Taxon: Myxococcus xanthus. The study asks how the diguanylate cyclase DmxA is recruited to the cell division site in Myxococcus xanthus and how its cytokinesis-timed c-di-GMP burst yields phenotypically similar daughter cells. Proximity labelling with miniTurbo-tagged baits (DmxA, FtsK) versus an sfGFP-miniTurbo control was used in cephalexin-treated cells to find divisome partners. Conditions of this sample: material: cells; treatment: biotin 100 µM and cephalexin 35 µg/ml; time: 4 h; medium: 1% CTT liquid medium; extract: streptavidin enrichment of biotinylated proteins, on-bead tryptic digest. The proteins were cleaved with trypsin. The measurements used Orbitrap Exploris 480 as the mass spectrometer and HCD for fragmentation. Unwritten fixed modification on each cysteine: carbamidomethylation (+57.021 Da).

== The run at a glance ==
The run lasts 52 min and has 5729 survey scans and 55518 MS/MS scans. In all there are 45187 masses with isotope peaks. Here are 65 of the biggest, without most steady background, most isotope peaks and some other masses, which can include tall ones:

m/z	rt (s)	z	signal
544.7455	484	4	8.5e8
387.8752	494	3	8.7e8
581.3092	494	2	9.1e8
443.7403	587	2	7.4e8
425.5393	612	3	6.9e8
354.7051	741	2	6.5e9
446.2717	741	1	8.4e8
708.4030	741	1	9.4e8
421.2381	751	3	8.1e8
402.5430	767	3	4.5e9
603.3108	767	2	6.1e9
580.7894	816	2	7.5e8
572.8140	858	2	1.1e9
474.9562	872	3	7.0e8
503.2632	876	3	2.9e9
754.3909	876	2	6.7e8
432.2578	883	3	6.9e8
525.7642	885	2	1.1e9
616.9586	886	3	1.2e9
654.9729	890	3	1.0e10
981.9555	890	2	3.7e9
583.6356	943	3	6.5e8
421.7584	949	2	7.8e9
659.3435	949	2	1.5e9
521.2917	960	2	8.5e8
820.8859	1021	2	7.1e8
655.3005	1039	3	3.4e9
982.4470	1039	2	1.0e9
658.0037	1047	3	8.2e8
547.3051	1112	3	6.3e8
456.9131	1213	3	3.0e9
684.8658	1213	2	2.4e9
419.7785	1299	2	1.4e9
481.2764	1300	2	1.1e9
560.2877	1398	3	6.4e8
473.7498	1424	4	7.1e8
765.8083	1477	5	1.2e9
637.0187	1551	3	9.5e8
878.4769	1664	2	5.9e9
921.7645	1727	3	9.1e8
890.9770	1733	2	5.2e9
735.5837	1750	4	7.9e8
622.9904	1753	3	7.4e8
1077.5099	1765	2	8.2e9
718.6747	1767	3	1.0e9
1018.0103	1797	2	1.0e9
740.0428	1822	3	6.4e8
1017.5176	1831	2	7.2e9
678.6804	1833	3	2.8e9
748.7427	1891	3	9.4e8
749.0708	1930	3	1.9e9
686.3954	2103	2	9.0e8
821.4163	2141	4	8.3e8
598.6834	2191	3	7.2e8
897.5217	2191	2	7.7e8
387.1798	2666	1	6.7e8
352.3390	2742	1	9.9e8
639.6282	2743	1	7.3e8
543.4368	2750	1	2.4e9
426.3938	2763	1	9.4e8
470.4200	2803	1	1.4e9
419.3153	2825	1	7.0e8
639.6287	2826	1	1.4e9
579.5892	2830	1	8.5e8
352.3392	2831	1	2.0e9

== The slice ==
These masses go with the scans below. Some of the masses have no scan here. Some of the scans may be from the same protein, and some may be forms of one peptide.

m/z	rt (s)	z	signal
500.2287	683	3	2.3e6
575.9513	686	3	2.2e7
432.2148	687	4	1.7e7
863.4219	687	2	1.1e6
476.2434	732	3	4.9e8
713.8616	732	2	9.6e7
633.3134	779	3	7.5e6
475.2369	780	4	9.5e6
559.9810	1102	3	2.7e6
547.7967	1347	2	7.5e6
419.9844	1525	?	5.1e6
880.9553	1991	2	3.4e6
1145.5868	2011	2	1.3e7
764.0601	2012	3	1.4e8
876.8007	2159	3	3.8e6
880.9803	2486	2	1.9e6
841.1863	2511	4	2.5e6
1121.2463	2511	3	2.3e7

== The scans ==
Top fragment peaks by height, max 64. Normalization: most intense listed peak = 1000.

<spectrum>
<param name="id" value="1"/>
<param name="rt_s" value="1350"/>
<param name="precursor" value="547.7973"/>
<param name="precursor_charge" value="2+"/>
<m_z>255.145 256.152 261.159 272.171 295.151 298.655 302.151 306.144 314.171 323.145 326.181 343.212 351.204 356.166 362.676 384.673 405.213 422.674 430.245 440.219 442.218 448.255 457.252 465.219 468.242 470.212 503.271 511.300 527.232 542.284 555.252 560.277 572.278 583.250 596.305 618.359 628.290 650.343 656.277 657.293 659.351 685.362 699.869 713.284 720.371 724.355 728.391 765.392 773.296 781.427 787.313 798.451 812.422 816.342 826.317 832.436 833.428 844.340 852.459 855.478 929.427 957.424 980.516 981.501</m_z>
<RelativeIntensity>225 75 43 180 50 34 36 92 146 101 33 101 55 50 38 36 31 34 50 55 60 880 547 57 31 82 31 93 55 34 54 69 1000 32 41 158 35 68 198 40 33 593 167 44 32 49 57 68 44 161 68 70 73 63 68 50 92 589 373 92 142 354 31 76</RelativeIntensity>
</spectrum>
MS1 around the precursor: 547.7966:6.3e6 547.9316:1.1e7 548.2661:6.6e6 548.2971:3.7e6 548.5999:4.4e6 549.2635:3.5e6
Ions assigned: {"y3+": 351.204, "y4+": 448.255, "y6+": 618.359, "y7+": 781.427, "y8+": 852.459, "y9+": 981.501, "b3+": 314.171, "y4-H2O+": 430.245, "PFG internal": 302.151, "AYA internal": 306.144, "AYAV internal": 405.213}
Top candidate: LEAYAVPFGK [very high, 99%]
Protein: Branched-chain keto acid dehydrogenase E1 beta subunit (Q50851)

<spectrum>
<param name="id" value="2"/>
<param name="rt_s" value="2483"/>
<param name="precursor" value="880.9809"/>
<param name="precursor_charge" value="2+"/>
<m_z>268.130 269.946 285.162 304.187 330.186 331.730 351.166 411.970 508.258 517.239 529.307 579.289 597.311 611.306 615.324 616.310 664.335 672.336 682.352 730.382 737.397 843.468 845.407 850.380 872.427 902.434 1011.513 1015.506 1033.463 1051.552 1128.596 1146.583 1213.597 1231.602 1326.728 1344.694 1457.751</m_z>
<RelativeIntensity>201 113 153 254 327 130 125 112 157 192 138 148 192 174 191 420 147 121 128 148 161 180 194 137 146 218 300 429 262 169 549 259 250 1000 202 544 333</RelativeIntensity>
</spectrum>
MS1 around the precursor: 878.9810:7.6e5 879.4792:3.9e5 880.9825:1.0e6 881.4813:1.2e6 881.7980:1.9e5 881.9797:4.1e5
Ions assigned: {"y3+": 304.187, "b3+": 330.186, "b6+": 615.324, "b10+": 1011.513, "b12+": 1231.602, "b13+": 1344.694, "b14+": 1457.751, "b6-H2O+": 597.311, "b12-H2O+": 1213.597, "PSTPLD internal": 611.306}
Top candidate: VVMPSTPLDAYGLLITA [high, 85%]
Protein: Branched-chain keto acid dehydrogenase E1 beta subunit (Q50851)

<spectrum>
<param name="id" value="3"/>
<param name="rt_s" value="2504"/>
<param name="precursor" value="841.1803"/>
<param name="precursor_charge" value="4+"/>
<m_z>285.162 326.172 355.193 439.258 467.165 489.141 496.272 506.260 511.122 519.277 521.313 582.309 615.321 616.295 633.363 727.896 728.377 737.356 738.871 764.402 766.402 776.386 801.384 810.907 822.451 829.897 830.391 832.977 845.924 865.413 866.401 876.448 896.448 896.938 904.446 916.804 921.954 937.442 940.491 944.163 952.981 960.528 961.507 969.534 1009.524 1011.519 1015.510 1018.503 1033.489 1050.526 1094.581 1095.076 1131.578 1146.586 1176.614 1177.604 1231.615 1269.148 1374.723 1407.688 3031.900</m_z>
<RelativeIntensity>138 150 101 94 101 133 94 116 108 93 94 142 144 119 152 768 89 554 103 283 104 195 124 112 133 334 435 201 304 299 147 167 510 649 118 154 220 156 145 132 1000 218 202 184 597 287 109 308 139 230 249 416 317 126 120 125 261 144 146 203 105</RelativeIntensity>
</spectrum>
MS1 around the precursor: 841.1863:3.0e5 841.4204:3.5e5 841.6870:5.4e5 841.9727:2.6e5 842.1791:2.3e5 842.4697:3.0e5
Compared with scan 2, this peptide measures about 1600.74 Da heavier. Recurring here: that scan's b6+, b10+ and b12+.
Ions assigned: {"y5+": 633.363, "y6+": 764.402, "y8+": 960.528, "y14++": 845.924, "y15++": 896.448, "y16++": 952.981, "y17++": 1009.524, "y19++": 1094.581, "y22++": 1269.148, "b6+": 615.321, "b9+": 940.491, "b10+": 1011.519, "b12+": 1231.615, "y3-H2O+": 355.193, "y13-H2O++": 801.384, "PLD internal": 326.172, "y19++ 13C": 1095.076}
Top candidate: VVMPSTPLDAYGLLITACQEKNPVMFLEPK [high, 90%]
Protein: Branched-chain keto acid dehydrogenase E1 beta subunit (Q50851)
Probably co-isolated: APAPGAGASAADILDEILAGGAPANEWTDEDLKR, charge 4, m/z 841.42; its peaks: y7+ 876.448, b12+ 937.442, b13+ 1050.526, b16+ 1407.688

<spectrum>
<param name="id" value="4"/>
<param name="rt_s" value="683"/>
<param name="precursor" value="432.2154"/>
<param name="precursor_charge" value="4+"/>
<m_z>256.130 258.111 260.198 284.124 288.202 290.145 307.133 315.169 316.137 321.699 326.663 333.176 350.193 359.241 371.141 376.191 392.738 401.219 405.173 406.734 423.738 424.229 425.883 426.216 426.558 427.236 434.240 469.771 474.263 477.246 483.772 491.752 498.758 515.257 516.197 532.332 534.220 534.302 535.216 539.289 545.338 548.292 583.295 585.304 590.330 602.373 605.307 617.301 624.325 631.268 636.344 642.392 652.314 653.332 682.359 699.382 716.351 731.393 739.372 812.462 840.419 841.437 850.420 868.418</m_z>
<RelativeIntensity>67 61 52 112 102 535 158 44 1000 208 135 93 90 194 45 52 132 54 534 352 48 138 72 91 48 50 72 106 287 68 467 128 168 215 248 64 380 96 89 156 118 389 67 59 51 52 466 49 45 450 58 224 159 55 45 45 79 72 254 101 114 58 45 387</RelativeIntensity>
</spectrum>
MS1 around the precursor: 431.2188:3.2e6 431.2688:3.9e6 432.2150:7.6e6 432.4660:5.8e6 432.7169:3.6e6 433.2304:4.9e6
Ions assigned: {"y2+": 290.145, "y3+": 405.173, "y4+": 534.220, "y5+": 631.268, "y5++": 316.137, "b6+": 699.382, "b6++": 350.193, "b7+": 812.462, "b7++": 406.734, "b9++": 483.772, "b10++": 548.292, "y5-H2O++": 307.133, "b10-H2O++": 539.289, "PGE internal": 284.124}
Top candidate: VKGEERIPGEPEDDR [very high, 99%]
Protein: Branched-chain keto acid dehydrogenase E1 beta subunit (Q50851)
Probably co-isolated: RAASEHPASVLR, charge 3, m/z 431.90; its peaks: y2+ 288.202, b5+ 515.257, y5+ 545.338, y6+ 642.392, b6+ 652.314

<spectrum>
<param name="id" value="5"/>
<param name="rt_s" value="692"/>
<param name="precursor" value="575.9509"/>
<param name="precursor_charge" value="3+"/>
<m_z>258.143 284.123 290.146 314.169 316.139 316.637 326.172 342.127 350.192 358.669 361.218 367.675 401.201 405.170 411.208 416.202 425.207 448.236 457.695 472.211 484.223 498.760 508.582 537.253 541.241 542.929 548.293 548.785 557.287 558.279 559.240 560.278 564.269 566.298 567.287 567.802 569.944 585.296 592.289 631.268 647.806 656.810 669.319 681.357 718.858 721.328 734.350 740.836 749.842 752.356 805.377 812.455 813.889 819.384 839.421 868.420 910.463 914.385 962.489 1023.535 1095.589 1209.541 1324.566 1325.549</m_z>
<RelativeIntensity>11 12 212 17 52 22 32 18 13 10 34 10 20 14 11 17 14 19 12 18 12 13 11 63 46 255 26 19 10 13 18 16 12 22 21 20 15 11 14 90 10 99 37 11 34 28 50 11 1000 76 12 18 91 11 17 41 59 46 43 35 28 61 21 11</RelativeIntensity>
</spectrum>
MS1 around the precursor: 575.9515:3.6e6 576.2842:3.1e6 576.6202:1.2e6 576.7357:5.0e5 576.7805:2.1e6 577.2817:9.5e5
The same neutral mass as scan 4, in a different charge state and at about the same time. Shared peaks include scan 4's b6++, b7+, b10++, y2+, y3+, y5+ and y5++.
Ions assigned: {"y2+": 290.146, "y3+": 405.170, "y5+": 631.268, "y5++": 316.139, "y8+": 914.385, "y8++": 457.695, "y10++": 592.289, "y11++": 656.810, "y12++": 721.328, "y13++": 749.842, "y14++": 813.889, "y14+++": 542.929, "b6++": 350.192, "b7+": 812.455, "b10+": 1095.589, "b10++": 548.293, "b13++": 718.858, "y11-H2O++": 647.806, "y13-H2O++": 740.836, "y14-NH3++": 805.377, "parent-H2O+++": 569.944, "PGE internal": 284.123, "PED internal": 342.127, "GEER internal": 472.211}
Top candidate: VKGEERIPGEPEDDR [very high, 99%]
Protein: Branched-chain keto acid dehydrogenase E1 beta subunit (Q50851)

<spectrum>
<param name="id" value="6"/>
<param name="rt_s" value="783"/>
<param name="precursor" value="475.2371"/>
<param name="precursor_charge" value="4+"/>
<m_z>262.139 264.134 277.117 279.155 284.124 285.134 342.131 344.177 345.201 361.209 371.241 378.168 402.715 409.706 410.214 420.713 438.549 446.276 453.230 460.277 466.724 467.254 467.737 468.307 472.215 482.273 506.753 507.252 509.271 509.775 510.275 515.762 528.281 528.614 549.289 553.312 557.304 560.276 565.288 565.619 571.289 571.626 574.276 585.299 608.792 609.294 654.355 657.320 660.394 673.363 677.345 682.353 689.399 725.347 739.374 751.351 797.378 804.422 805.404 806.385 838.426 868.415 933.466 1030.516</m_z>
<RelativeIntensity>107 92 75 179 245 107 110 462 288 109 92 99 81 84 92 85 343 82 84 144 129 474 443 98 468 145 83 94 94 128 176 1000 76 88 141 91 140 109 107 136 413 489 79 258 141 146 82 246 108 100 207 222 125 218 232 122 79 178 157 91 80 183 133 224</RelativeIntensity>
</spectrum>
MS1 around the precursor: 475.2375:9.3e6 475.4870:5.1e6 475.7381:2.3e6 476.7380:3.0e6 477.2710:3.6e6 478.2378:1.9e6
Ions assigned: {"y6+": 689.399, "y6++": 345.201, "y7+": 804.422, "y7++": 402.715, "y8+": 933.466, "y9+": 1030.516, "y9++": 515.762, "y9+++": 344.177, "y11++": 608.792, "y12++": 657.320, "y12+++": 438.549, "y14+++": 528.281, "y15+++": 571.289, "b4+": 472.215, "b5+": 585.299, "b6+": 682.353, "b7+": 739.374, "b8+": 868.415, "y9-H2O++": 506.753, "y9-NH3++": 507.252, "a5+": 557.304, "a6+": 654.355, "PGE internal": 284.124, "PED internal": 342.131, "y14+++ 13C": 528.614, "y15+++ 13C": 571.626, "y11++ 13C": 609.294}
Top candidate: GEERIPGEPEDDRALSK [very high, 99%]
Protein: Branched-chain keto acid dehydrogenase E1 beta subunit (Q50851)

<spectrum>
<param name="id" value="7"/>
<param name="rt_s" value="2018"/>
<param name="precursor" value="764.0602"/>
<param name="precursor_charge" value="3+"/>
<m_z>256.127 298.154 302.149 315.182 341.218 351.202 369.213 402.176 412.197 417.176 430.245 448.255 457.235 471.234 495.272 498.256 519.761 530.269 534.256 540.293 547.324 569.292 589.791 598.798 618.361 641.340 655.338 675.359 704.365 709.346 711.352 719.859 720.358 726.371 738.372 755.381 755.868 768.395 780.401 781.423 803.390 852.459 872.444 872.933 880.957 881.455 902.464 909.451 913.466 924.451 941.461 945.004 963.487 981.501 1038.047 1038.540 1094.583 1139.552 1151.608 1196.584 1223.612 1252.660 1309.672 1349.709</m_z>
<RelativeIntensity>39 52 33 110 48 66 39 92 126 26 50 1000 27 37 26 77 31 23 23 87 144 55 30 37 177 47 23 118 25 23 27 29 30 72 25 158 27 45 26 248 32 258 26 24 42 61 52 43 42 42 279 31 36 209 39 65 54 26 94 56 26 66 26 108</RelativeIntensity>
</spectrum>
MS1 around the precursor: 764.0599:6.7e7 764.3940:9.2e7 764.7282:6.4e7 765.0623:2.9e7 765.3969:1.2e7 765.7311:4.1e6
Against scan 1, this peptide measures about 1195.58 Da heavier. Shared peaks include that scan's y3+, y4+, y6+, y7+, y8+ and y9+.
Ions assigned: {"y3+": 351.202, "y4+": 448.255, "y5+": 547.324, "y6+": 618.361, "y7+": 781.423, "y8+": 852.459, "y9+": 981.501, "y10+": 1094.583, "y11+": 1151.608, "y12+": 1252.660, "y13+": 1349.709, "y13++": 675.359, "y14++": 768.395, "y16++": 880.957, "y17++": 945.004, "y18++": 1038.047, "b3+": 402.176, "b4+": 530.269, "b6+": 755.381, "b7+": 941.461, "b7++": 471.234, "b8++": 519.761, "b9+": 1139.552, "b10+": 1196.584, "b10++": 598.798, "b11+": 1309.672, "b11++": 655.338, "b12++": 719.859, "y4-H2O+": 430.245, "y9-H2O+": 963.487, "b10-H2O++": 589.791, "b12-NH3++": 711.352, "a7+": 913.466, "PTG internal": 256.127, "PFG internal": 302.149, "WK internal": 315.182, "PTGL internal": 369.213, "PQW internal": 412.197, "PTGLE internal": 498.256, "QWKP internal": 540.293, "PTGLEA internal": 569.292, "b12++ 13C": 720.358, "y16++ 13C": 881.455, "y18++ 13C": 1038.540}
Top candidate: SQWKPQWPTGLEAYAVPFGK [very high, 99%]
Protein: Branched-chain keto acid dehydrogenase E1 beta subunit (Q50851)

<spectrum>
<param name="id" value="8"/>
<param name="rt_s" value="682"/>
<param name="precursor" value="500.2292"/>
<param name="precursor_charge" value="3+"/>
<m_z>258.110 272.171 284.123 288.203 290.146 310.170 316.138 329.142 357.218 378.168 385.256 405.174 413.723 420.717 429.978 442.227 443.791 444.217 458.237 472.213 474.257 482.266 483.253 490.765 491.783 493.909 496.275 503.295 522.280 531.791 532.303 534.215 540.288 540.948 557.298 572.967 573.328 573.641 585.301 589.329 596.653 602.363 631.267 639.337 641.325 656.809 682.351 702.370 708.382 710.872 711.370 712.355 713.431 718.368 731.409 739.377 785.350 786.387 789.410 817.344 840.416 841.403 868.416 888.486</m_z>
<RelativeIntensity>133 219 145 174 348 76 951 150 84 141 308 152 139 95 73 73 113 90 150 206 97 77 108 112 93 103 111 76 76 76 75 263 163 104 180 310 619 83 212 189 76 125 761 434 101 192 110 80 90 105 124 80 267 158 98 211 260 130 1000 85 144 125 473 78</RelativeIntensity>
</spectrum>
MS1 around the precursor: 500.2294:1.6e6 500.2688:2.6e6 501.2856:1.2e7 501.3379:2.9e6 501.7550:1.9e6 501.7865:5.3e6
Relative to scan 5, this peptide measures about 227.17 Da lighter. Shared peaks include that scan's y2+, y3+, y5+, y5++ and y11++. Shifted by that mass: scan 5's b7+ to 585.301 (b5+ here), b10+ to 868.416 (b8+ here).
Ions assigned: {"y2+": 290.146, "y3+": 405.174, "y4+": 534.215, "y5+": 631.267, "y5++": 316.138, "y11++": 656.809, "b4+": 472.213, "b5+": 585.301, "b6+": 682.351, "b7+": 739.377, "b8+": 868.416, "a4+": 444.217, "a8+": 840.416, "PGE internal": 284.123}
Top candidate: GEERIPGEPEDDR [very high, 99%]
Protein: Branched-chain keto acid dehydrogenase E1 beta subunit (Q50851)

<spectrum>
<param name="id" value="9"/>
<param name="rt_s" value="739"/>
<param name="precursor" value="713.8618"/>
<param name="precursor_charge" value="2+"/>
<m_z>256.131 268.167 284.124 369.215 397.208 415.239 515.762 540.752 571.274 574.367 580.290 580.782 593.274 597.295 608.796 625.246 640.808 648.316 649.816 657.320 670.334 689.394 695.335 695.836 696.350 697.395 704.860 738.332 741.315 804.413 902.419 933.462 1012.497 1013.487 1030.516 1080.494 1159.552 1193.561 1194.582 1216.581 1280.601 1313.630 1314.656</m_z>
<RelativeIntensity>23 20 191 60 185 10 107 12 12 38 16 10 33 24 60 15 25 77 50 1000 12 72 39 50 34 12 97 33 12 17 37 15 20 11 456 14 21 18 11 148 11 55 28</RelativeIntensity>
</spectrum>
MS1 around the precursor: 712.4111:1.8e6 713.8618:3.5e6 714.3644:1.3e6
Against scan 6, this peptide measures about 471.21 Da lighter. The peaks in common include scan 6's y6+, y7+, y8+, y9+, y9++, y11++ and y12++. Moved by the same mass: that scan's b7+ to 268.167 (b3+ here), b8+ to 397.208 (b4+ here).
Ions assigned: {"y5+": 574.367, "y6+": 689.394, "y7+": 804.413, "y8+": 933.462, "y9+": 1030.516, "y9++": 515.762, "y10+": 1159.552, "y10++": 580.290, "y11+": 1216.581, "y11++": 608.796, "y12+": 1313.630, "y12++": 657.320, "b3+": 268.167, "b4+": 397.208, "b7+": 738.332, "b10+": 1080.494, "b10++": 540.752, "b11++": 597.295, "b12+": 1280.601, "b12++": 640.808, "y9-H2O+": 1012.497, "y9-NH3+": 1013.487, "y10-H2O++": 571.274, "y12-H2O++": 648.316, "a4+": 369.215, "parent-H2O++": 704.860, "PGE internal": 284.124, "PGEPED internal": 625.246}
Top candidate: IPGEPEDDRALSK [very high, 99%]
Protein: Branched-chain keto acid dehydrogenase E1 beta subunit (Q50851)

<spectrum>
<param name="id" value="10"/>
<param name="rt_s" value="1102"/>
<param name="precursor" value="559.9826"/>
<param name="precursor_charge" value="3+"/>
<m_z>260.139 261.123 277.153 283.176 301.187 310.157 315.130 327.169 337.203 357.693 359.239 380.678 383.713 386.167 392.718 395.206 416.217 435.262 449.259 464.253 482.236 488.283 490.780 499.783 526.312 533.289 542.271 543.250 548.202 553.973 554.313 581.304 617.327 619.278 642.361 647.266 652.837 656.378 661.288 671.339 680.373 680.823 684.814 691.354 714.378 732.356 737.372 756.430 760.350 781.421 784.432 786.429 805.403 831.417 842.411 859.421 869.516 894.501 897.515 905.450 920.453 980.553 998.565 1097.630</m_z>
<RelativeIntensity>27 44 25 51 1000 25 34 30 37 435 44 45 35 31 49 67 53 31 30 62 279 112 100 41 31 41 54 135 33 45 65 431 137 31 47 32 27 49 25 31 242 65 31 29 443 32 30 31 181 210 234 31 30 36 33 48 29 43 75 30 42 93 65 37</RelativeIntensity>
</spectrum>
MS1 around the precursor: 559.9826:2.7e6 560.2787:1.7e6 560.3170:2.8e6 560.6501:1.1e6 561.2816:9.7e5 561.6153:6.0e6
Ions assigned: {"y3+": 395.206, "y4+": 482.236, "y5+": 581.304, "y6+": 680.373, "y7+": 781.421, "y8+": 894.501, "b6+": 656.378, "b7+": 784.432, "b7++": 392.718, "b8+": 897.515, "b8++": 449.259, "b9+": 998.565, "b9++": 499.783, "b10+": 1097.630, "b7-H2O++": 383.713, "b9-H2O+": 980.553, "b9-H2O++": 490.780, "a8+": 869.516, "parent-H2O+++": 553.973}
Top candidate: IVREGTQLTVVSYGR [very high, 99%]
Protein: Branched-chain keto acid dehydrogenase E1 beta subunit (Q50851)

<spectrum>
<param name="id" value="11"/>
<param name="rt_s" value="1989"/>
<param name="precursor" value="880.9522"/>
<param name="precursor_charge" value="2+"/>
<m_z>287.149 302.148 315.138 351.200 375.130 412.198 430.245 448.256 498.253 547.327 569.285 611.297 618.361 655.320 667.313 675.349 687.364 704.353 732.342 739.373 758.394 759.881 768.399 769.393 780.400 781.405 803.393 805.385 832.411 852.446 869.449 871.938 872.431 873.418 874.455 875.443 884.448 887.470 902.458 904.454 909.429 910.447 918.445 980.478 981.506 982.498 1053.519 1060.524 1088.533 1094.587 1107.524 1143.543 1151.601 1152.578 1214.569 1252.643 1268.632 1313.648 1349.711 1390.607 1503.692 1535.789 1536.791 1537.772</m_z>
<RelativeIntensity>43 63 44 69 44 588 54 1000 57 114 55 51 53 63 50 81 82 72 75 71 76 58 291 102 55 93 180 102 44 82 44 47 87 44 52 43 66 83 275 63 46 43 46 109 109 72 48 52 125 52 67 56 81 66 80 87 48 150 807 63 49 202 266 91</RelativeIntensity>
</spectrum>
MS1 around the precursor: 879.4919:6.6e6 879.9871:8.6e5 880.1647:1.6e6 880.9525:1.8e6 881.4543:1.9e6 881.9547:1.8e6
Relative to scan 7, this peptide measures about 529.27 Da lighter. The peaks in common include scan 7's y8+, y9+, y10+, y11+, y12+, y13+, y13++ and y14++. Moved by the same mass: scan 7's b7+ to 412.198 (b3+ here), b10+ to 667.313 (b6+ here), b11+ to 780.400 (b7+ here).
Ions assigned: {"y3+": 351.200, "y4+": 448.256, "y5+": 547.327, "y6+": 618.361, "y8+": 852.446, "y9+": 981.506, "y10+": 1094.587, "y11+": 1151.601, "y12+": 1252.643, "y13+": 1349.711, "y13++": 675.349, "y14+": 1535.789, "y14++": 768.399, "y15++": 832.411, "b3+": 412.198, "b6+": 667.313, "b7+": 780.400, "b8+": 909.429, "b9+": 980.478, "b10+": 1143.543, "b11+": 1214.569, "b12+": 1313.648, "y4-H2O+": 430.245, "y14-NH3++": 759.881, "parent-H2O++": 871.938, "parent-NH3++": 872.431, "PFG internal": 302.148, "PTGLE internal": 498.253, "y14+ 13C": 1536.791}
Top candidate: PQWPTGLEAYAVPFGK [very high, 99%]
Protein: Branched-chain keto acid dehydrogenase E1 beta subunit (Q50851)

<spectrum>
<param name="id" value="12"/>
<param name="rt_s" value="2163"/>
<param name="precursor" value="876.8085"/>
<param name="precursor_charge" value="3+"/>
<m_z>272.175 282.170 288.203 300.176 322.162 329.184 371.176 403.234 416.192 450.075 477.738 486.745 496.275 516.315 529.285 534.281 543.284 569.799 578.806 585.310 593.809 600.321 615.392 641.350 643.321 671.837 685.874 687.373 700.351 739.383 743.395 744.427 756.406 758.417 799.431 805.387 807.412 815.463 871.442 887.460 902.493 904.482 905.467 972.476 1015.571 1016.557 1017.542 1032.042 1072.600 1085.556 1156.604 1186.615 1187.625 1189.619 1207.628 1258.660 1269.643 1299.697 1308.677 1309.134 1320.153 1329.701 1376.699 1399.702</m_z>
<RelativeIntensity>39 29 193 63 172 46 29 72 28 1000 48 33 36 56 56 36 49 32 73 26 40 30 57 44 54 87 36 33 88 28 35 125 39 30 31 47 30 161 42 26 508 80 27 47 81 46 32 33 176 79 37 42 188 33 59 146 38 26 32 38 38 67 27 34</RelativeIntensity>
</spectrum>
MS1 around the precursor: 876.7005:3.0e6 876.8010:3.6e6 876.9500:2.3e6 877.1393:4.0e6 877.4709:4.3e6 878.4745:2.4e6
Ions assigned: {"y2+": 288.203, "y3+": 403.234, "y4+": 516.315, "y5+": 615.392, "y6+": 744.427, "y7+": 815.463, "y8+": 902.493, "y9+": 1015.571, "y10+": 1072.600, "y11+": 1187.625, "y12+": 1258.660, "y13+": 1329.701, "y23++": 1207.628, "b5+": 585.310, "b10+": 1085.556, "b10++": 543.284, "b11+": 1186.615, "b11++": 593.809, "b12+": 1299.697, "b13++": 685.874, "b16++": 807.412, "b10-H2O++": 534.281, "b12-H2O++": 641.350, "GISA internal": 329.184, "PLC internal": 371.176, "PLCTK internal": 600.321}
Top candidate: TLPLCTKAAETLAADGISAEVIDLR [high, 90%]
Protein: Branched-chain keto acid dehydrogenase E1 beta subunit (Q50851)

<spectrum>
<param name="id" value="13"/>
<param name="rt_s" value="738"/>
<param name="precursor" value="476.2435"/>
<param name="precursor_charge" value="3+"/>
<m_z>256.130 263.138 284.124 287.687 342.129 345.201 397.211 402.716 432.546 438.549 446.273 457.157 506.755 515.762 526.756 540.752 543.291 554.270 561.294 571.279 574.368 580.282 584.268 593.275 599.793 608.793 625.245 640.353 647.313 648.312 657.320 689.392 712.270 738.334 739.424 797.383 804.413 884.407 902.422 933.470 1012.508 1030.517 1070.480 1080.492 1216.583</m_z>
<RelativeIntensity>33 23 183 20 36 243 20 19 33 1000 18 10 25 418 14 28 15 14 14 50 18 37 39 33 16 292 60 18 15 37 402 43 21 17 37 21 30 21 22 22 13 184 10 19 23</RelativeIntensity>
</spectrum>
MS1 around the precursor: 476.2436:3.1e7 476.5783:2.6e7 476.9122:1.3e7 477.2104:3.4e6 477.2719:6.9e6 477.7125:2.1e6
Same neutral mass as scan 9, in a different charge state and at about the same time. Recurring here: scan 9's y7+, y8+, y9+, y9++, y10++, y11+, y11++ and y12++.
Ions assigned: {"y5+": 574.368, "y5++": 287.687, "y6+": 689.392, "y6++": 345.201, "y7+": 804.413, "y7++": 402.716, "y8+": 933.470, "y9+": 1030.517, "y9++": 515.762, "y10++": 580.282, "y11+": 1216.583, "y11++": 608.793, "y12++": 657.320, "y12+++": 438.549, "b4+": 397.211, "b7+": 738.334, "b10+": 1080.492, "b10++": 540.752, "y9-H2O+": 1012.508, "y9-H2O++": 506.755, "y10-H2O++": 571.279, "y11-H2O++": 599.793, "y12-H2O++": 648.312, "PGE internal": 284.124, "PED internal": 342.129, "PEDD internal": 457.157, "PGEPED internal": 625.245}
Top candidate: IPGEPEDDRALSK [very high, 99%]
Protein: Branched-chain keto acid dehydrogenase E1 beta subunit (Q50851)

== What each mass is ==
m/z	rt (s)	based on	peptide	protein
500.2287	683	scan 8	GEERIPGEPEDDR	Branched-chain keto acid dehydrogenase E1 beta subunit (Q50851)
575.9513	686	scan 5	VKGEERIPGEPEDDR	Branched-chain keto acid dehydrogenase E1 beta subunit (Q50851)
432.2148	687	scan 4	VKGEERIPGEPEDDR	Branched-chain keto acid dehydrogenase E1 beta subunit (Q50851)
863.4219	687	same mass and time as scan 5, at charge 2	VKGEERIPGEPEDDR	Branched-chain keto acid dehydrogenase E1 beta subunit (Q50851)
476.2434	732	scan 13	IPGEPEDDRALSK	Branched-chain keto acid dehydrogenase E1 beta subunit (Q50851)
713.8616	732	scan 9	IPGEPEDDRALSK	Branched-chain keto acid dehydrogenase E1 beta subunit (Q50851)
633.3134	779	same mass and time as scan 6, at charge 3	GEERIPGEPEDDRALSK	Branched-chain keto acid dehydrogenase E1 beta subunit (Q50851)
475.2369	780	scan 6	GEERIPGEPEDDRALSK	Branched-chain keto acid dehydrogenase E1 beta subunit (Q50851)
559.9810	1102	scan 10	IVREGTQLTVVSYGR	Branched-chain keto acid dehydrogenase E1 beta subunit (Q50851)
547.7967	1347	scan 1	LEAYAVPFGK	Branched-chain keto acid dehydrogenase E1 beta subunit (Q50851)
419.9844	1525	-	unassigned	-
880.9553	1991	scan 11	PQWPTGLEAYAVPFGK	Branched-chain keto acid dehydrogenase E1 beta subunit (Q50851)
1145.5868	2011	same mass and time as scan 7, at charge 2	SQWKPQWPTGLEAYAVPFGK	Branched-chain keto acid dehydrogenase E1 beta subunit (Q50851)
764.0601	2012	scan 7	SQWKPQWPTGLEAYAVPFGK	Branched-chain keto acid dehydrogenase E1 beta subunit (Q50851)
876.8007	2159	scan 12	TLPLCTKAAETLAADGISAEVIDLR	Branched-chain keto acid dehydrogenase E1 beta subunit (Q50851)
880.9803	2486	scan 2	VVMPSTPLDAYGLLITA	Branched-chain keto acid dehydrogenase E1 beta subunit (Q50851)
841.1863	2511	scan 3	VVMPSTPLDAYGLLITACQEKNPVMFLEPK	Branched-chain keto acid dehydrogenase E1 beta subunit (Q50851)
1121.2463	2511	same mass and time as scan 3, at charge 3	VVMPSTPLDAYGLLITACQEKNPVMFLEPK	Branched-chain keto acid dehydrogenase E1 beta subunit (Q50851)

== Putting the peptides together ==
- Scans 1, 2, 3, 4, 5, 6, 7, 8, 9, 10, 11, 12 and 13: 11 peptides of Branched-chain keto acid dehydrogenase E1 beta subunit (Q50851). These scans cover residues 137-166, 171-189, 199-218 and 221-260 of its 352 residues.